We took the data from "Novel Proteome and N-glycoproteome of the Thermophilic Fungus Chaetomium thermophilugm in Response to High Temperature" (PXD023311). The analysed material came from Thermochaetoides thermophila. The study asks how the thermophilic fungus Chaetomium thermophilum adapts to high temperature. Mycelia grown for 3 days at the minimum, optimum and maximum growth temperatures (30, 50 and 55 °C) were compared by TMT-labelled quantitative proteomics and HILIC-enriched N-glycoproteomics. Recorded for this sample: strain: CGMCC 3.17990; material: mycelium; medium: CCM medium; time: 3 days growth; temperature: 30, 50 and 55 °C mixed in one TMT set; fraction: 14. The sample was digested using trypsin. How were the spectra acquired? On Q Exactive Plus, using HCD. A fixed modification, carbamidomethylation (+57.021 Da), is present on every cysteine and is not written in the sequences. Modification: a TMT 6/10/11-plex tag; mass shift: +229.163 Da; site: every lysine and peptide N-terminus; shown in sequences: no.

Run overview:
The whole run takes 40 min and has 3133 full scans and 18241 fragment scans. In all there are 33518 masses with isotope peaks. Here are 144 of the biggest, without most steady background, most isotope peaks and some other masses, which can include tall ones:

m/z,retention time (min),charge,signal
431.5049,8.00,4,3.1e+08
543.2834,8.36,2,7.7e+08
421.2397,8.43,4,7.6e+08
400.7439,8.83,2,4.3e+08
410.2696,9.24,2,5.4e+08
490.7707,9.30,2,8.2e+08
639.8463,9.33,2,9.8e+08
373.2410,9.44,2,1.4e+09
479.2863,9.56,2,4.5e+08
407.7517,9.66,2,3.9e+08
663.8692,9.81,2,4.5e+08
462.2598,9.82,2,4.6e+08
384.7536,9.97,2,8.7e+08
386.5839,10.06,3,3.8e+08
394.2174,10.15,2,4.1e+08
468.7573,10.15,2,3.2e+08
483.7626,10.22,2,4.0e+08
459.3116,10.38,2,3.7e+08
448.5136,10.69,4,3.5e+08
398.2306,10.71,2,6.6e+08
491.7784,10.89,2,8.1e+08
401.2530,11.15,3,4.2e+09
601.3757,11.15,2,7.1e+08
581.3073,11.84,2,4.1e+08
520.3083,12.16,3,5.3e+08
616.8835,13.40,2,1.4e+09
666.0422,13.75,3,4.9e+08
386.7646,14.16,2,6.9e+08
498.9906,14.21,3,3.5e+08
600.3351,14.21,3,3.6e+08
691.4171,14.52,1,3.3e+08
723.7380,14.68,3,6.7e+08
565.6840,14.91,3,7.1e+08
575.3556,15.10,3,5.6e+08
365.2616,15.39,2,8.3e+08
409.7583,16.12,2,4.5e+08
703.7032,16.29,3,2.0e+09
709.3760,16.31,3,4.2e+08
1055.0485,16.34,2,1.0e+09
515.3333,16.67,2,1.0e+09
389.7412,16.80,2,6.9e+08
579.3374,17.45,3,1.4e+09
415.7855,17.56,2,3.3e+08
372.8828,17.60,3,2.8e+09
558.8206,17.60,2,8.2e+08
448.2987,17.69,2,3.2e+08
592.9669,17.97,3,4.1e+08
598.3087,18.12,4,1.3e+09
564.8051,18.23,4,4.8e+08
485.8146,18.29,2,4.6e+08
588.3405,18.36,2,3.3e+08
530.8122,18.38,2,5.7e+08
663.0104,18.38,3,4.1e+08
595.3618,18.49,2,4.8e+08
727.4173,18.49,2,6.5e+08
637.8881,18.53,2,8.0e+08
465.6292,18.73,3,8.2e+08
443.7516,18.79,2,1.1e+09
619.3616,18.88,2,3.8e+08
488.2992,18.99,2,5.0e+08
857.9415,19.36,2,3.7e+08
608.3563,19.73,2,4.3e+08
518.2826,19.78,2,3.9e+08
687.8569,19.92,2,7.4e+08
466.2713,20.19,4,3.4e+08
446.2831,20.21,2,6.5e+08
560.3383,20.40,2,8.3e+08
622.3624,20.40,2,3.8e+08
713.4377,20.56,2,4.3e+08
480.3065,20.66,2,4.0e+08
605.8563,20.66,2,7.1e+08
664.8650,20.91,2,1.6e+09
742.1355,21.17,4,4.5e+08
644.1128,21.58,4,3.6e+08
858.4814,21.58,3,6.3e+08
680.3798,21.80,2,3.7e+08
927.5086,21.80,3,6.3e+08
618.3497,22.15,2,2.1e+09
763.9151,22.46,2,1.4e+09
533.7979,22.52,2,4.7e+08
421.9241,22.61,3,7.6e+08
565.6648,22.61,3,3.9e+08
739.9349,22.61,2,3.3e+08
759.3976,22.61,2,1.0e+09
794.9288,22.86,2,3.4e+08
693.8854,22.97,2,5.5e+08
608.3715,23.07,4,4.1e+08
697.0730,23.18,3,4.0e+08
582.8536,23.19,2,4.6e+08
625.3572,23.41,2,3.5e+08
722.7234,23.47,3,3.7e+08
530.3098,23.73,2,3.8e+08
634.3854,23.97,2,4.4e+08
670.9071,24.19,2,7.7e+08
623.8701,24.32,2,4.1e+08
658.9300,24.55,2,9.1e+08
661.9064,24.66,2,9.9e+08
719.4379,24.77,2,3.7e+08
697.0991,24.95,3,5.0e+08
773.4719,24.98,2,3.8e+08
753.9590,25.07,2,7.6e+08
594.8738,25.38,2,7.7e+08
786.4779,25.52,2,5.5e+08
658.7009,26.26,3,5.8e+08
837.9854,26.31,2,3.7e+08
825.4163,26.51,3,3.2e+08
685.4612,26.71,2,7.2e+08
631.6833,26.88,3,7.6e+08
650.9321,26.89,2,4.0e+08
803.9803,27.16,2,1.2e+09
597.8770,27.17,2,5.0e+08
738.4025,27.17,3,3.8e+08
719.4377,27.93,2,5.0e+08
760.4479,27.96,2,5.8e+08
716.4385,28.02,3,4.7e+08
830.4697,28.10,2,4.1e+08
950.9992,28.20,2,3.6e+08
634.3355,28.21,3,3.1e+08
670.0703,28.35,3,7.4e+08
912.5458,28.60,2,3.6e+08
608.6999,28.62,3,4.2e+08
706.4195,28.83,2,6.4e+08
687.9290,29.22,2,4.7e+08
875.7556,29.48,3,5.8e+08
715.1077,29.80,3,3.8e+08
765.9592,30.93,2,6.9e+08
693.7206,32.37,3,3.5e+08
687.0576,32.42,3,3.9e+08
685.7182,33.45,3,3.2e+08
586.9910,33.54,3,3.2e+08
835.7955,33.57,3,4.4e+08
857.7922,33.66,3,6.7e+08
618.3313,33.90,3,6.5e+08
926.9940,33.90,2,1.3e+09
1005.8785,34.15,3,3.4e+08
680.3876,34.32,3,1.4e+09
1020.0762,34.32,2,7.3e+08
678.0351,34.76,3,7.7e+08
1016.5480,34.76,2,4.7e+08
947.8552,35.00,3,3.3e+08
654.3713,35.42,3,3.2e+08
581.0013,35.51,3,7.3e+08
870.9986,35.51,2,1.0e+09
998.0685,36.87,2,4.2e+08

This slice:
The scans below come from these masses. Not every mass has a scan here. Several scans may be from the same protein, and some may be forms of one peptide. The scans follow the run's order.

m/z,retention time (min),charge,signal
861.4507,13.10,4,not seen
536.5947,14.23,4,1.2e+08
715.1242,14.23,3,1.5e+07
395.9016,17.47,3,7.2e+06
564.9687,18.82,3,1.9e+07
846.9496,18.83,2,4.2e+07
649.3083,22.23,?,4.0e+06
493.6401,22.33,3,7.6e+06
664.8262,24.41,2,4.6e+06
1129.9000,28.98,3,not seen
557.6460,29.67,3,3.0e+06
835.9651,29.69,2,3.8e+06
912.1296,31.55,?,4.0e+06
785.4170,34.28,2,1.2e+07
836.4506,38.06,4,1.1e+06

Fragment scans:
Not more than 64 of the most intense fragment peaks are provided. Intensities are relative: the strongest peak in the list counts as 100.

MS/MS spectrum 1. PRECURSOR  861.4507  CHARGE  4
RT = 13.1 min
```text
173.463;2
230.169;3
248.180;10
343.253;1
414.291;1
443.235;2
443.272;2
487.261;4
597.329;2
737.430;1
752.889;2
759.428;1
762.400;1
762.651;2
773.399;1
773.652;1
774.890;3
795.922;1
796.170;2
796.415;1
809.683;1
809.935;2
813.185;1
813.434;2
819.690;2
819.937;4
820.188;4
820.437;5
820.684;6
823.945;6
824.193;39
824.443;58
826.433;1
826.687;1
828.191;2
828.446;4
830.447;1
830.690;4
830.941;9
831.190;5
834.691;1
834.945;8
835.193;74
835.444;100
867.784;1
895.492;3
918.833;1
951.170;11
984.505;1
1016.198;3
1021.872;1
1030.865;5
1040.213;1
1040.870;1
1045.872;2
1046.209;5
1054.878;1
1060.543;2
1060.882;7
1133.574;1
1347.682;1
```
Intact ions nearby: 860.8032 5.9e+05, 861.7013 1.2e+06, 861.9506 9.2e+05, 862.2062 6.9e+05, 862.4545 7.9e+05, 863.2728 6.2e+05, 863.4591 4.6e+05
Candidate sequences: not identified

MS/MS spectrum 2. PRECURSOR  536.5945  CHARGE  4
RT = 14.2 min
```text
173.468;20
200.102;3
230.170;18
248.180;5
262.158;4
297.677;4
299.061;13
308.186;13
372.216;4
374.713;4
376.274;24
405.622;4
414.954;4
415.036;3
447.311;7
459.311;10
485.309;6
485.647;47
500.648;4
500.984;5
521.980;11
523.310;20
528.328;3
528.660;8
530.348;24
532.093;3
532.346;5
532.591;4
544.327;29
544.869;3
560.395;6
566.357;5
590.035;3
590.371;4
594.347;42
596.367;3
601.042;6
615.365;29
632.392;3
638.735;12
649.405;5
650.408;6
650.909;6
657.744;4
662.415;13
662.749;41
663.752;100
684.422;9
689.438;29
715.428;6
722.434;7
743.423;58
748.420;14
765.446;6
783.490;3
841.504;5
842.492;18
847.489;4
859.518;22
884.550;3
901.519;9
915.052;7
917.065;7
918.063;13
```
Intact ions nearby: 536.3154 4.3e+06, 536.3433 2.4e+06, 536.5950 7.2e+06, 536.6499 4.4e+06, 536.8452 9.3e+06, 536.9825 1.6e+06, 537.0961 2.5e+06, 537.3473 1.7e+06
Candidate sequences:
1. IKGQKPDELAK (secure, 99%)
Protein: arginine--tRNA ligase (CTHT_0039930, G0S8Q1, Chaetomium thermophilum)
Matched peaks:
485.647: b7+++
689.438: y4+
376.274: y1+
230.170: whole tag
901.519: y6+
528.660: b8+++
722.434: y9++
447.311: y2+
601.042: y10+++
560.395: y3+
566.357: b9+++
532.346: prec-H2O++++ isotope
590.371: b10+++ isotope
414.954: b5+++
590.035: b10+++
884.550: b10++
532.093: prec-H2O++++

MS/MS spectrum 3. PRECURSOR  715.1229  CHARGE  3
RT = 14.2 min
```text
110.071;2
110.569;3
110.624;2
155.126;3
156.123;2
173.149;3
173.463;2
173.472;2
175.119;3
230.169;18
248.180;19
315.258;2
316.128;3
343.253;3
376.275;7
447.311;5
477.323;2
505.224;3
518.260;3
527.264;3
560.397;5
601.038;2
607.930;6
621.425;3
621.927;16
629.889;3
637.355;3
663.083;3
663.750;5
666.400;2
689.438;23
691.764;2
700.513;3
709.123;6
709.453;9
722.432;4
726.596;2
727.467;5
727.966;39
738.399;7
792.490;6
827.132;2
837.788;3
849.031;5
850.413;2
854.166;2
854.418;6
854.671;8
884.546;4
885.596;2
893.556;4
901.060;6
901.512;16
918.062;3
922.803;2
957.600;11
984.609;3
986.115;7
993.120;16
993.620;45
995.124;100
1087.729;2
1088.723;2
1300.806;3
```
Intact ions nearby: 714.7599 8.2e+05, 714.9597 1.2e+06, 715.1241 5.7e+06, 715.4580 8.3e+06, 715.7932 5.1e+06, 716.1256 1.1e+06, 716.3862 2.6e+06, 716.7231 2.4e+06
The same neutral mass as scan 2, at another charge and at about the same time. Shared peaks include that scan's b10++, y1+, y2+, y3+, y4+, y6+, y9++ and y10+++.
Candidate sequences:
1. IKGQKPDELAK (secure, 99%)
Protein: arginine--tRNA ligase (CTHT_0039930, G0S8Q1, Chaetomium thermophilum)
Matched peaks:
727.966: b7++
689.438: y4+
230.169: whole tag
621.927: b5++
901.512: y6+
709.453: prec-NH3+++
376.275: y1+
901.060: y10++
792.490: b8++
709.123: prec-H2O+++
447.311: y2+
560.397: y3+
849.031: b9++
884.546: b10++
722.432: y9++
629.889: y7++
343.253: b1+
700.513: b2+
601.038: y10+++
885.596: b4+
315.258: a1+

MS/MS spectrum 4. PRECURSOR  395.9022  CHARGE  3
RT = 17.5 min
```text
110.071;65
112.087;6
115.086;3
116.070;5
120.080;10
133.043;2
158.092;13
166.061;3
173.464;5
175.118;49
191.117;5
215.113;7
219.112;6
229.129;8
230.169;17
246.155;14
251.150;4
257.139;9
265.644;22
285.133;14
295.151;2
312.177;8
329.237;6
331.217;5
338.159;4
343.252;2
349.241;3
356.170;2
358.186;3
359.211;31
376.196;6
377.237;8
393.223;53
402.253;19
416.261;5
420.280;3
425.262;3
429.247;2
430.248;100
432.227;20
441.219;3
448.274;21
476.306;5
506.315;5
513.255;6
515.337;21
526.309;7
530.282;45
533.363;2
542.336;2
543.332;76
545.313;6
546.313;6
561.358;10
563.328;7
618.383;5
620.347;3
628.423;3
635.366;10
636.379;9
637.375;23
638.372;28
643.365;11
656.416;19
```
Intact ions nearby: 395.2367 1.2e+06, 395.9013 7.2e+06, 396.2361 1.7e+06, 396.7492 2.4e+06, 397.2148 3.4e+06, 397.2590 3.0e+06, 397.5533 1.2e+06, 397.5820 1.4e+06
Candidate sequences:
1. EAIIHFAR (secure, 99%)
Protein: SEC7 domain-containing protein (CTHT_0032010, G0S4X5, Chaetomium thermophilum)
Matched peaks:
430.248: b2+
543.332: b3+
110.071: immonium H
393.223: y3+
175.118: y1+
530.282: y4+
359.211: b1+
265.644: y4++
515.337: a3+
656.416: b4+
402.253: a2+
230.169: whole tag
246.155: y2+
285.133: int HF
158.092: y1-NH3+
643.365: y5+
120.080: immonium F
257.139: int HF-CO
229.129: y2-NH3+
376.196: y3-NH3+
513.255: y4-NH3+
219.112: int FA
112.087: immonium R-NH3
331.217: a1+
191.117: int FA-CO
251.150: int IH
628.423: a4+
356.170: int HFA

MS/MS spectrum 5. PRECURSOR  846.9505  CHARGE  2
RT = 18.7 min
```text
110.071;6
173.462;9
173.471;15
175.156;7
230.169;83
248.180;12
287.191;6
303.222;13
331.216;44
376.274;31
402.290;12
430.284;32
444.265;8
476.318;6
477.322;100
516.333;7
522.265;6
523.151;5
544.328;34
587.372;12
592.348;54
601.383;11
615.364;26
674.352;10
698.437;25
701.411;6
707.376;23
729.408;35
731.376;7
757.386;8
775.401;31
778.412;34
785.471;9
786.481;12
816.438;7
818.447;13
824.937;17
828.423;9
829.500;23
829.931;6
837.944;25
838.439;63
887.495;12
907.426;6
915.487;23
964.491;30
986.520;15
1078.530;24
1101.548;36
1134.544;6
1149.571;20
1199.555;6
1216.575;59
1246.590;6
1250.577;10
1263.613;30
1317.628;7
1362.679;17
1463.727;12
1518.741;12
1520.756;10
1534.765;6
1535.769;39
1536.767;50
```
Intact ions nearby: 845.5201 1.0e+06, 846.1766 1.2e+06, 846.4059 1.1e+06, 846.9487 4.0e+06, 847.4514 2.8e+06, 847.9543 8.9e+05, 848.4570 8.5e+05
Candidate sequences:
1. TVNANWADDTK (secure, 99%)
Protein: Metalloprotease MEP1-like protein (CTHT_0064060, G0SEK4, Chaetomium thermophilum)
Matched peaks:
477.322: y2+
230.169: whole tag
838.439: prec-NH3++
1216.575: b9+
592.348: y3+
331.216: b1+
1101.548: b8+
729.408: b5+
544.328: b3+
778.412: y5+
430.284: b2+
376.274: y1+
964.491: y6+
1263.613: y9+
615.364: b4+
837.944: prec-H2O++
1078.530: y7+
915.487: b6+
707.376: y4+
1149.571: y8+
1362.679: y10+
986.520: b7+
303.222: a1+
887.495: a6+
587.372: a4+
402.290: a2+
516.333: a3+
1317.628: b10+
1199.555: b9-NH3+
701.411: a5+
1246.590: y9-NH3+

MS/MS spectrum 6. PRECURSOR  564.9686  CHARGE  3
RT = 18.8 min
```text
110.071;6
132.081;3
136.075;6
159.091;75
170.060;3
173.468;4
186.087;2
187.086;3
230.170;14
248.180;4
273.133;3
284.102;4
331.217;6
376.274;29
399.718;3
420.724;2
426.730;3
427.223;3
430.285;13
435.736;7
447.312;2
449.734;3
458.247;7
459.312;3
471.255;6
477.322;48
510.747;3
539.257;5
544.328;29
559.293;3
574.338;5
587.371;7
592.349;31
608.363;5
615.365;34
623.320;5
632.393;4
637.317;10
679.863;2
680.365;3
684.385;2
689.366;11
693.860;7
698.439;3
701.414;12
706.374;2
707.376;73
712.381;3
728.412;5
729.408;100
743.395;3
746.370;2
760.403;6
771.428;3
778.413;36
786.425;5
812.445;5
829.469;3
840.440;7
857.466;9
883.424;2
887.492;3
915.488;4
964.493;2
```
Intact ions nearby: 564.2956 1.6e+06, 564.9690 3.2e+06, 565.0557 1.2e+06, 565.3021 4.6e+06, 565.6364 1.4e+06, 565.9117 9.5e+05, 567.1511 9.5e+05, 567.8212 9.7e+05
Same neutral mass as scan 5, in a different charge state and at about the same time. Recurring here: scan 5's b5+, b6+, y1+, y2+, y3+, y4+, y5+ and y6+.
Candidate sequences:
1. TVNANWADDTK (secure, 99%)
Protein: Metalloprotease MEP1-like protein (CTHT_0064060, G0SEK4, Chaetomium thermophilum)
Matched peaks:
729.408: b5+
159.091: immonium W
707.376: y4+
477.322: y2+
778.413: y5+
615.365: b4+
592.349: y3+
544.328: b3+
376.274: y1+
230.170: whole tag
430.285: b2+
701.414: a5+
689.366: y4-H2O+
587.371: a4+
760.403: y5-H2O+
331.217: b1+
574.338: y3-H2O+
915.488: b6+
712.381: b5-NH3+
887.492: a6+
459.312: y2-H2O+
559.293: prec-NH3+++
186.087: int NA
964.493: y6+
Likely also present: EAMGGAHHGPVLVYMTK (4+), giving y3+ 608.363, b6+ 746.370, y4+ 771.428, b7+ 883.424

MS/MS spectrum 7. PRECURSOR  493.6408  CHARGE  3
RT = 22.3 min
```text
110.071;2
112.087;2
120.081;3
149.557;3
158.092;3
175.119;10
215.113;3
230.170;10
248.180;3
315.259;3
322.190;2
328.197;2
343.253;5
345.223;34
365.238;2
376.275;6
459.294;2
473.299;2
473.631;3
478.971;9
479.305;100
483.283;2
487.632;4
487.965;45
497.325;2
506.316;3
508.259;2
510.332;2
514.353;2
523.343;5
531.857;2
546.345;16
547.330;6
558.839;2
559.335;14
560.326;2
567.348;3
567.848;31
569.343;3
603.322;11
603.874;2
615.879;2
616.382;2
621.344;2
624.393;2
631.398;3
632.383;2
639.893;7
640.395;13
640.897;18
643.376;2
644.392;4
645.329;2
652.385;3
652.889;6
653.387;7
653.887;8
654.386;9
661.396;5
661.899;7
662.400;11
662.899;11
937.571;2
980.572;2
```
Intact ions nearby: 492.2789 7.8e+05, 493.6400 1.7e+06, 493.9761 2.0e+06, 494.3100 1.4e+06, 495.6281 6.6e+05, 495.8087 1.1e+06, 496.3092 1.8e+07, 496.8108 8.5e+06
Candidate sequences: unidentified

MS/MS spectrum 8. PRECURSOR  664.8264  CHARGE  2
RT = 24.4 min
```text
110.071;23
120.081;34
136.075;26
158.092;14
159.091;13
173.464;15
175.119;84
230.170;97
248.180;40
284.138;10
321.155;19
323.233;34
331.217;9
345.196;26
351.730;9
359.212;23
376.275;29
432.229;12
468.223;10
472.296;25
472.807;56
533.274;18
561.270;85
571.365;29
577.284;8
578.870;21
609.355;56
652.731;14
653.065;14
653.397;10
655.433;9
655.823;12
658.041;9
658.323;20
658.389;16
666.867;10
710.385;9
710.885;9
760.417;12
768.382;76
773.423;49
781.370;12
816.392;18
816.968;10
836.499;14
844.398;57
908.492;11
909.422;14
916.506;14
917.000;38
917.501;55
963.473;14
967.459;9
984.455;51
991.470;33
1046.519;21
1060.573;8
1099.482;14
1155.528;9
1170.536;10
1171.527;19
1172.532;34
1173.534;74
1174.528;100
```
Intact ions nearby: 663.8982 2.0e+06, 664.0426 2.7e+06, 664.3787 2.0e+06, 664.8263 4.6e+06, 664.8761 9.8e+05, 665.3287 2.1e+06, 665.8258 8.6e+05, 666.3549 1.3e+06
Candidate sequences:
1. DSEPWFYR (secure, 99%)
Protein: Peptidase A1 domain-containing protein (CTHT_0050260, G0SBH2, Chaetomium thermophilum)
Matched peaks:
230.170: whole tag
561.270: b3+
175.119: y1+
768.382: y5+
844.398: b5+
984.455: y7+
120.081: immonium F
991.470: b6+
136.075: immonium Y
345.196: b1+
658.323: b4+
321.155: y2-NH3+
533.274: a3+
158.092: y1-NH3+
963.473: a6+
159.091: immonium W
655.823: prec-H2O++
432.229: b2+
468.223: y3-NH3+

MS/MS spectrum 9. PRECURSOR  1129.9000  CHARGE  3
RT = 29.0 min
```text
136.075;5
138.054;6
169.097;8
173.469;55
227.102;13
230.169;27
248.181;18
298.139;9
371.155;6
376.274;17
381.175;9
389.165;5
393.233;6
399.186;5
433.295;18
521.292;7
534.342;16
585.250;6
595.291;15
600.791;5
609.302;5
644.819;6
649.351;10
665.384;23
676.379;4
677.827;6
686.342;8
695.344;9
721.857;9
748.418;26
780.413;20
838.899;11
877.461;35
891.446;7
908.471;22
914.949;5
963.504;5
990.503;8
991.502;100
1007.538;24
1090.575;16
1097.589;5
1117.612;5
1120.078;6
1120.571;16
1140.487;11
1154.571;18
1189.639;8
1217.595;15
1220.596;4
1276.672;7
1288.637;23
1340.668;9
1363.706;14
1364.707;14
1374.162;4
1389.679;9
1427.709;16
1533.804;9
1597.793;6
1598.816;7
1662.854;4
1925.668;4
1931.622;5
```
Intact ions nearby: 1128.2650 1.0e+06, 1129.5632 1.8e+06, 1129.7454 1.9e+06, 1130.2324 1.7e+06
Candidate sequences:
1. YQQVENPEATADTLGISSVM(+15.99)VQDMTGK with an M+1 precursor (secure, 99%)
Protein: arginine--tRNA ligase (CTHT_0039930, G0S8Q1, Chaetomium thermophilum)
Matched peaks:
991.502: b6+
877.461: b5+
230.169: whole tag
748.418: b4+
1007.538: y7+
665.384: y4+
1288.637: b9+
908.471: y6+
780.413: y5+
1154.571: y8+
433.295: y2+
376.274: y1+
1427.709: y11+
534.342: y3+
1090.575: y8-CH4SO+
1217.595: b8+
1364.707: y11-CH4SO+ isotope
1363.706: y11-CH4SO+
227.102: int PE
649.351: b3+
1533.804: y13-CH4SO+
298.139: int PEA
1340.668: y10+
1389.679: b10+
1189.639: y9-CH4SO+
990.503: y7-NH3+
1276.672: y10-CH4SO+
891.446: y6-NH3+
521.292: b2+
585.250: int PEATAD
393.233: b1+
1597.793: y13+
136.075: immonium Y
399.186: int PEAT
389.165: int TADT
963.504: a6+

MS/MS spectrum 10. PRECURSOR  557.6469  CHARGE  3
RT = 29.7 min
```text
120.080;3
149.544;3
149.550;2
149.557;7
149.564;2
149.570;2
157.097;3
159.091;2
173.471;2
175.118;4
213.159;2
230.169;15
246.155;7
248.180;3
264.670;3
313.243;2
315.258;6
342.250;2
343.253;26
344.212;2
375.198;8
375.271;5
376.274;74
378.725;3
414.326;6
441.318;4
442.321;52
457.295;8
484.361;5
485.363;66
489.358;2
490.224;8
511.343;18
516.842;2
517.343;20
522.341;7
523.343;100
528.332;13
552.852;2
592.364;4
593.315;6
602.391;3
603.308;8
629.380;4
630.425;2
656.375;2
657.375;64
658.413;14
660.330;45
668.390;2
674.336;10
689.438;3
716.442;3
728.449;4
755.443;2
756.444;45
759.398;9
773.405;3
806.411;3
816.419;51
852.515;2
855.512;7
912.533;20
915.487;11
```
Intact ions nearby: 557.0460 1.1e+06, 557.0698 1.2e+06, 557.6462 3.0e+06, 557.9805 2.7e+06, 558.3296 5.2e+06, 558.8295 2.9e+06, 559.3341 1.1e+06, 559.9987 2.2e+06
Candidate sequences:
1. NLAEVVGVGLDEAR (secure, 99%)
Protein: Protein sip5 (CTHT_0046520, G0S9N4, Chaetomium thermophilum)
Matched peaks:
657.375: b4+
816.419: y8+
756.444: b5+
660.330: y6+
912.533: b7+
230.169: whole tag
528.332: b3+
915.487: y9+
759.398: y7+
375.198: y3+
490.224: y4+
603.308: y5+
457.295: b2+
246.155: y2+
855.512: b6+
728.449: a5+
629.380: a4+
175.118: y1+
344.212: b1+

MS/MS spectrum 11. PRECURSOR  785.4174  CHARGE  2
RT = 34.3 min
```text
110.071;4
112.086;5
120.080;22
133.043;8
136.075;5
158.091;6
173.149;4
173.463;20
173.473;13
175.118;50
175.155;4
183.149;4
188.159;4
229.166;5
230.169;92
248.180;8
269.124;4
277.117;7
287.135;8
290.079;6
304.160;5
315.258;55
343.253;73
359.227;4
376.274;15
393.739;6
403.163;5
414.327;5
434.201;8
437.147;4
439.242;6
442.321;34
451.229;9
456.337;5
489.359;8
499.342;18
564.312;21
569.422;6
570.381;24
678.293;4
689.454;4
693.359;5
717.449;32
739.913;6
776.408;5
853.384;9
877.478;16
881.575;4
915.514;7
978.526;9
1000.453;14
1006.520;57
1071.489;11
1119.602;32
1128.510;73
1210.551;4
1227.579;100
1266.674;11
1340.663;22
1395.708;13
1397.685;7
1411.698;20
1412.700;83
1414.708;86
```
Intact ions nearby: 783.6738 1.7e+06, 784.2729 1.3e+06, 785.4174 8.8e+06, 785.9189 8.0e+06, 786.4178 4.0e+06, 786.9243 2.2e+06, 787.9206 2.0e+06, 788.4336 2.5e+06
Candidate sequences:
1. IVGAFCELFER (secure, 99%)
Protein: SEC7 domain-containing protein (CTHT_0032010, G0S4X5, Chaetomium thermophilum)
Matched peaks:
1227.579: y10+
230.169: whole tag
343.253: b1+
1128.510: y9+
1006.520: b7+
315.258: a1+
175.118: y1+
442.321: b2+
717.449: b5+
1119.602: b8+
570.381: b4+
120.080: immonium F
564.312: y4+
499.342: b3+
877.478: b6+
1000.453: y7+
1395.708: b10+
1071.489: y8+
1266.674: b9+
853.384: y6+
978.526: a7+
451.229: y3+
434.201: y3-NH3+
287.135: y2-NH3+
133.043: immonium C(cam)
277.117: int FE
158.091: y1-NH3+
290.079: int CE
776.408: prec-H2O++
304.160: y2+
403.163: int CEL
693.359: y5+
112.086: immonium R-NH3
414.327: a2+
1210.551: y10-NH3+
689.454: a5+
437.147: int FCE

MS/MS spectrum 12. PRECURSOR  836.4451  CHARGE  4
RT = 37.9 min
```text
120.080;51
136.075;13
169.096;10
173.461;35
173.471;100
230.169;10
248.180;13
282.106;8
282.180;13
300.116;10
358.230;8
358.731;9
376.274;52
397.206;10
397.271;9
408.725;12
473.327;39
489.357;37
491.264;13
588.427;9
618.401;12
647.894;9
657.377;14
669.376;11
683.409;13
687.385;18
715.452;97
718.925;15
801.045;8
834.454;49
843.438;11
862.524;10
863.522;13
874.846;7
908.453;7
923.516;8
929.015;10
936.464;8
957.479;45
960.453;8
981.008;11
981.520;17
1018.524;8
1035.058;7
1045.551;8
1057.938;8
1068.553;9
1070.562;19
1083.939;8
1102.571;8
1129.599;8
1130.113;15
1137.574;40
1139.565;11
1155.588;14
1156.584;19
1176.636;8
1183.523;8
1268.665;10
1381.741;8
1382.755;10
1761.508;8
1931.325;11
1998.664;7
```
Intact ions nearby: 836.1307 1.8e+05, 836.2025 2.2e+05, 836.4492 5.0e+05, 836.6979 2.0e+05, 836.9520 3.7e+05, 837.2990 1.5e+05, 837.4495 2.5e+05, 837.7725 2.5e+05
Candidate sequences:
1. AEIGSFFSSILPALVEQM(+15.99)GEQFPELK with an M+1 precursor (probable, 95%)
Protein: Alanine--tRNA ligase (ALA1, G0SF58, Chaetomium thermophilum)
Matched peaks:
715.452: y4+
376.274: y1+
120.080: immonium F
834.454: b6+
1137.574: b9-H2O+
489.357: y2+
1156.584: b9+ isotope
687.385: b5+
981.520: b7+
1155.588: b9+
282.180: int LPA
863.522: y5+ isotope
618.401: y3+
981.008: y15++
669.376: b5-H2O+
1382.755: b11+ isotope
169.096: int PA
1268.665: b10+
230.169: whole tag
862.524: y5+
1068.553: b8+
358.731: y4++ isotope
1176.636: y8+
1381.741: b11+
358.230: y4++

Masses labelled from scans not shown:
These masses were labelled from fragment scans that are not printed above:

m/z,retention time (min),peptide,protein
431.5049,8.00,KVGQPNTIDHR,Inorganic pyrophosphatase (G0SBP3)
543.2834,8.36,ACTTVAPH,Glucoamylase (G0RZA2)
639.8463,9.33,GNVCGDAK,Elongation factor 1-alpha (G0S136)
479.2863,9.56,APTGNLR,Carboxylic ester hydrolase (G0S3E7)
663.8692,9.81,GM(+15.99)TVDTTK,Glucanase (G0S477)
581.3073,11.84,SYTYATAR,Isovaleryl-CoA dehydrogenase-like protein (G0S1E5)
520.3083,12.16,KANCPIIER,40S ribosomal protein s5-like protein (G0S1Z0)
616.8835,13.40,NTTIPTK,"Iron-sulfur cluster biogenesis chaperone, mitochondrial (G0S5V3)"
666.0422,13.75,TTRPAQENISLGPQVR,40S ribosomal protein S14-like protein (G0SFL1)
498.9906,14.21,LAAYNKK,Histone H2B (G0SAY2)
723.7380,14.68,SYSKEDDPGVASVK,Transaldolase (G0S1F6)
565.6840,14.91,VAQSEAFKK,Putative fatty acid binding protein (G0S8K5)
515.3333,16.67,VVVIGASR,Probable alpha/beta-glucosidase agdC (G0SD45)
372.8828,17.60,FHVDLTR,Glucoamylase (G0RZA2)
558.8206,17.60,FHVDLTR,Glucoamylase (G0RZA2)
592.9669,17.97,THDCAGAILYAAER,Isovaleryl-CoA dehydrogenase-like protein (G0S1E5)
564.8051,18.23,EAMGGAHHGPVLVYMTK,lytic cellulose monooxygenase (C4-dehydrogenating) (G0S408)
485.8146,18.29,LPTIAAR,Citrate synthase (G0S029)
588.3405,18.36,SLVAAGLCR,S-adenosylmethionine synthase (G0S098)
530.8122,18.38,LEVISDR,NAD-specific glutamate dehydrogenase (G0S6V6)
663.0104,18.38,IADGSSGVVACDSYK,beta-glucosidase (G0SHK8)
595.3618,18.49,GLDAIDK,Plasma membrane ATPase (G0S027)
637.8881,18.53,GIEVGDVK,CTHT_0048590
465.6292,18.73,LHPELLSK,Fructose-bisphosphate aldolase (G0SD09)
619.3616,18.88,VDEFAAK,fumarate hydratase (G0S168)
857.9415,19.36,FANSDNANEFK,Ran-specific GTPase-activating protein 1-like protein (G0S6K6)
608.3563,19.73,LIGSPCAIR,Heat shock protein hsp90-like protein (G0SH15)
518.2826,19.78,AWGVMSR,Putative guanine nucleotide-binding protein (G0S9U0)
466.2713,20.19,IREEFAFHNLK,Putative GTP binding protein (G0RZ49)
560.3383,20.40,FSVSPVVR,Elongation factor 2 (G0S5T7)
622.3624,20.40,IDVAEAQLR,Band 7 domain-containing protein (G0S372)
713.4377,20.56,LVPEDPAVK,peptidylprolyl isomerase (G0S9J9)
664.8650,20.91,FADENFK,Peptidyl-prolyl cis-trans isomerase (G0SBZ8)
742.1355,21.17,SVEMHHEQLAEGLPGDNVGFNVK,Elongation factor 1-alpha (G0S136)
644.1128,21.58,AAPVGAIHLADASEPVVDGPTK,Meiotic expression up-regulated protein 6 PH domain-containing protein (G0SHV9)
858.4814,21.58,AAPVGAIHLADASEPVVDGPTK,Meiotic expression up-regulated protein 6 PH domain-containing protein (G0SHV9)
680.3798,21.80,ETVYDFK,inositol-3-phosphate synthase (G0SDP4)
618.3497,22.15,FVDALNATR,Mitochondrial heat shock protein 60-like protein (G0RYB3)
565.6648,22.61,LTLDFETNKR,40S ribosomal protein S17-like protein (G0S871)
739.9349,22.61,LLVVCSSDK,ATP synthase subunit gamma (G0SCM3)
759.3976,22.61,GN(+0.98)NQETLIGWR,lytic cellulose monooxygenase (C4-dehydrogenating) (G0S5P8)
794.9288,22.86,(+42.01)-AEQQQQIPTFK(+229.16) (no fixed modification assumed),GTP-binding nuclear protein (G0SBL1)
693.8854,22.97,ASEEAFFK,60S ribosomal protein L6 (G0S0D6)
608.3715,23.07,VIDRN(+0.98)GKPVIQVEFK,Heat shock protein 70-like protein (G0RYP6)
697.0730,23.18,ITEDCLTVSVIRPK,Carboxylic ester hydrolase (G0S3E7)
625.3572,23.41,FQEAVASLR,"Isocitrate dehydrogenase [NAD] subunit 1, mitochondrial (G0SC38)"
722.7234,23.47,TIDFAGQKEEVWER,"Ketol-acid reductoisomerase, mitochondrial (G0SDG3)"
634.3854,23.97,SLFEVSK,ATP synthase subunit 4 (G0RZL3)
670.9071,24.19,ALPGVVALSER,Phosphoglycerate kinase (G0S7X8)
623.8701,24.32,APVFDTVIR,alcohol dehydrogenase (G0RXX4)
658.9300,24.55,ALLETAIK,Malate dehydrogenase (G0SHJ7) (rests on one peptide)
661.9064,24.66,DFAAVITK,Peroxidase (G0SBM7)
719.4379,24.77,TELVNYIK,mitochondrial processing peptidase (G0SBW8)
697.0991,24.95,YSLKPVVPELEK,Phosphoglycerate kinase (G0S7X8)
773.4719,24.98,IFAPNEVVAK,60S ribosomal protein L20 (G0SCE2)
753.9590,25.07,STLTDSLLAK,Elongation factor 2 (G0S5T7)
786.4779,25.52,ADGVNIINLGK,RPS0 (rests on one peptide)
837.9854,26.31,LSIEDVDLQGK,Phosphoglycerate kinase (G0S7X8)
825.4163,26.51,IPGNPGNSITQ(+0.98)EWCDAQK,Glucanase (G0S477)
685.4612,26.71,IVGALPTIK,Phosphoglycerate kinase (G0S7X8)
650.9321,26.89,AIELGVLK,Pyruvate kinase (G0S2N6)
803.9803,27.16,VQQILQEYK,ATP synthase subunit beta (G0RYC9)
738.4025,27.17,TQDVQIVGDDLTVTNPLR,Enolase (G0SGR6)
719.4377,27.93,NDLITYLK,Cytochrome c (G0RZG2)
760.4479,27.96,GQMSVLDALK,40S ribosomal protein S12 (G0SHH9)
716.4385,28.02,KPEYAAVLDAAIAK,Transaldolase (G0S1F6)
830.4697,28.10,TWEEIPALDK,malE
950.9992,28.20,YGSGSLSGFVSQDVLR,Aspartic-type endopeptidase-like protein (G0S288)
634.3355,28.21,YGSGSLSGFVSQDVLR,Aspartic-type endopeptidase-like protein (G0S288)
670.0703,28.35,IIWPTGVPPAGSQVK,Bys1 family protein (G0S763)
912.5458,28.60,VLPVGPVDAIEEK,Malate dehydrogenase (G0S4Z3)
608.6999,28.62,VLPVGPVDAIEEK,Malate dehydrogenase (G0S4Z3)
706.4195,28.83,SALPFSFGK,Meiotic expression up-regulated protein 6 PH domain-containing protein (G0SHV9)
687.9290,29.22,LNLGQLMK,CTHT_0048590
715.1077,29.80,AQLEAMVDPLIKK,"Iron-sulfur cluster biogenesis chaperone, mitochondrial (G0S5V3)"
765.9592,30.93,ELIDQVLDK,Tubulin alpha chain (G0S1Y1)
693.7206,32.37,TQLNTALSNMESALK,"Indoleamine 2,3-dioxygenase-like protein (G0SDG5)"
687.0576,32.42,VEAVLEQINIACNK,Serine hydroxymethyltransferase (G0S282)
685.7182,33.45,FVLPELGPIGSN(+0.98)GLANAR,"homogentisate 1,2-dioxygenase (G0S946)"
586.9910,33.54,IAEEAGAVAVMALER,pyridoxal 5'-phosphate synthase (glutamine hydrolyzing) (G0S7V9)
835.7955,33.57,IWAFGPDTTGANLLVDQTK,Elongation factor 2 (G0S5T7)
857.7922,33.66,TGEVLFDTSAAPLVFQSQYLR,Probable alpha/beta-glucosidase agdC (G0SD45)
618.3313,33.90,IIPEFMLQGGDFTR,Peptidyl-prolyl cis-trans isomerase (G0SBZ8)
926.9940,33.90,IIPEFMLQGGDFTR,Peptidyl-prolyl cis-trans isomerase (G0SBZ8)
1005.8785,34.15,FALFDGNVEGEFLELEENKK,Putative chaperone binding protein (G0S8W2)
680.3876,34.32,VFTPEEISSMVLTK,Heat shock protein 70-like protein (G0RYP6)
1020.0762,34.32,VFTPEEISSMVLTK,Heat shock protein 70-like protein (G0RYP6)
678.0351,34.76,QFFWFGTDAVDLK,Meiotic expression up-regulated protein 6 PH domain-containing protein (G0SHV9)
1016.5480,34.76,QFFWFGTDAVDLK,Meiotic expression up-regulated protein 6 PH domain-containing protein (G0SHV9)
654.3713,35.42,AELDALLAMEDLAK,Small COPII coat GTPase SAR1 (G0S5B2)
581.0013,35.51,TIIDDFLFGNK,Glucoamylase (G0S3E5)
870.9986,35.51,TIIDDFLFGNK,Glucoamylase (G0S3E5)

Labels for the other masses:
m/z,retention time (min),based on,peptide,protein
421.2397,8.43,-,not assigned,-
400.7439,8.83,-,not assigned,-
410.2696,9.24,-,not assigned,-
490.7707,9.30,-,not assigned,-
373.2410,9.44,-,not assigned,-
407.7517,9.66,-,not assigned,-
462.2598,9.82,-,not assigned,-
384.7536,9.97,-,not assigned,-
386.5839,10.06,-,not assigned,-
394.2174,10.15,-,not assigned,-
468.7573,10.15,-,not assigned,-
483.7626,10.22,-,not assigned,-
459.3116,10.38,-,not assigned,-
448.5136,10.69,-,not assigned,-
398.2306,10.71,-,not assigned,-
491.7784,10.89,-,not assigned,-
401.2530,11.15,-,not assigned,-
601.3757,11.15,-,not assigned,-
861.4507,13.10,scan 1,not assigned,-
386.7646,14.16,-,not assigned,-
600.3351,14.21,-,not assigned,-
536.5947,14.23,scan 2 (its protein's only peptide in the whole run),IKGQKPDELAK,arginine--tRNA ligase (G0S8Q1) (rests on one peptide)
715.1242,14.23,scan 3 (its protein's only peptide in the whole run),IKGQKPDELAK,arginine--tRNA ligase (G0S8Q1) (rests on one peptide)
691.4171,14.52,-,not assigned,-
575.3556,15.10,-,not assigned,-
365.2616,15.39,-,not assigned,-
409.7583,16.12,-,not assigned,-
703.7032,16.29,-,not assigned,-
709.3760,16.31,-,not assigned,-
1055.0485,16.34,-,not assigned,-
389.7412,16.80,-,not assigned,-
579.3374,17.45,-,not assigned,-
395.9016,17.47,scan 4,EAIIHFAR,SEC7 domain-containing protein (G0S4X5)
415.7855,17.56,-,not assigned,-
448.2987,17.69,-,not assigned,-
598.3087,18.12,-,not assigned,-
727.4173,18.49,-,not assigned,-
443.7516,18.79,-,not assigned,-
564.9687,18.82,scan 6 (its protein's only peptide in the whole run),TVNANWADDTK,Metalloprotease MEP1-like protein (G0SEK4) (rests on one peptide)
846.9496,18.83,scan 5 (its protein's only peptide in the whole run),TVNANWADDTK,Metalloprotease MEP1-like protein (G0SEK4) (rests on one peptide)
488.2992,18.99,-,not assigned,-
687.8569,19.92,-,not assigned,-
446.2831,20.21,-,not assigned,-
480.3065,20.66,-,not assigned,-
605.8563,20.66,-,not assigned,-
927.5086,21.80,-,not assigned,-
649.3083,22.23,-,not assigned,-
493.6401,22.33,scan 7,not assigned,-
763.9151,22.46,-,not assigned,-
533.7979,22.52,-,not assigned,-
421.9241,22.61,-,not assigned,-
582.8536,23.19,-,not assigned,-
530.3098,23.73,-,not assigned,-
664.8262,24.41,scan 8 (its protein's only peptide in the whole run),DSEPWFYR,Peptidase A1 domain-containing protein (G0SBH2) (rests on one peptide)
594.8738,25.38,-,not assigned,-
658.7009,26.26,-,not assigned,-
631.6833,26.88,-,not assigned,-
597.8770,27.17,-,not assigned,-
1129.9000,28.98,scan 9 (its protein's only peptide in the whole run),YQQVENPEATADTLGISSVM(+15.99)VQDMTGK with an M+1 precursor,arginine--tRNA ligase (G0S8Q1) (rests on one peptide)
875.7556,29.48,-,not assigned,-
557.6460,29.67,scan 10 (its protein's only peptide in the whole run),NLAEVVGVGLDEAR,Protein sip5 (G0S9N4) (rests on one peptide)
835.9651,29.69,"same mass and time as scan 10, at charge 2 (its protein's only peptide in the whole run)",NLAEVVGVGLDEAR,Protein sip5 (G0S9N4) (rests on one peptide)
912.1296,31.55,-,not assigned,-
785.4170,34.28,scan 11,IVGAFCELFER,SEC7 domain-containing protein (G0S4X5)
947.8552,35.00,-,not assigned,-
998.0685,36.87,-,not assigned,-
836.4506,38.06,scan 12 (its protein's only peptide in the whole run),AEIGSFFSSILPALVEQM(+15.99)GEQFPELK with an M+1 precursor,ALA1 (rests on one peptide)

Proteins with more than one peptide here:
- Scans 2, 3 and 9: 2 peptides of arginine--tRNA ligase (CTHT_0039930, G0S8Q1, Chaetomium thermophilum). These scans cover residues 82-92 and 473-499 of its 639 residues.
- Scans 4 and 11: 2 peptides of SEC7 domain-containing protein (CTHT_0032010, G0S4X5, Chaetomium thermophilum). These scans cover residues 1085-1092 and 1489-1499 of its 1861 residues.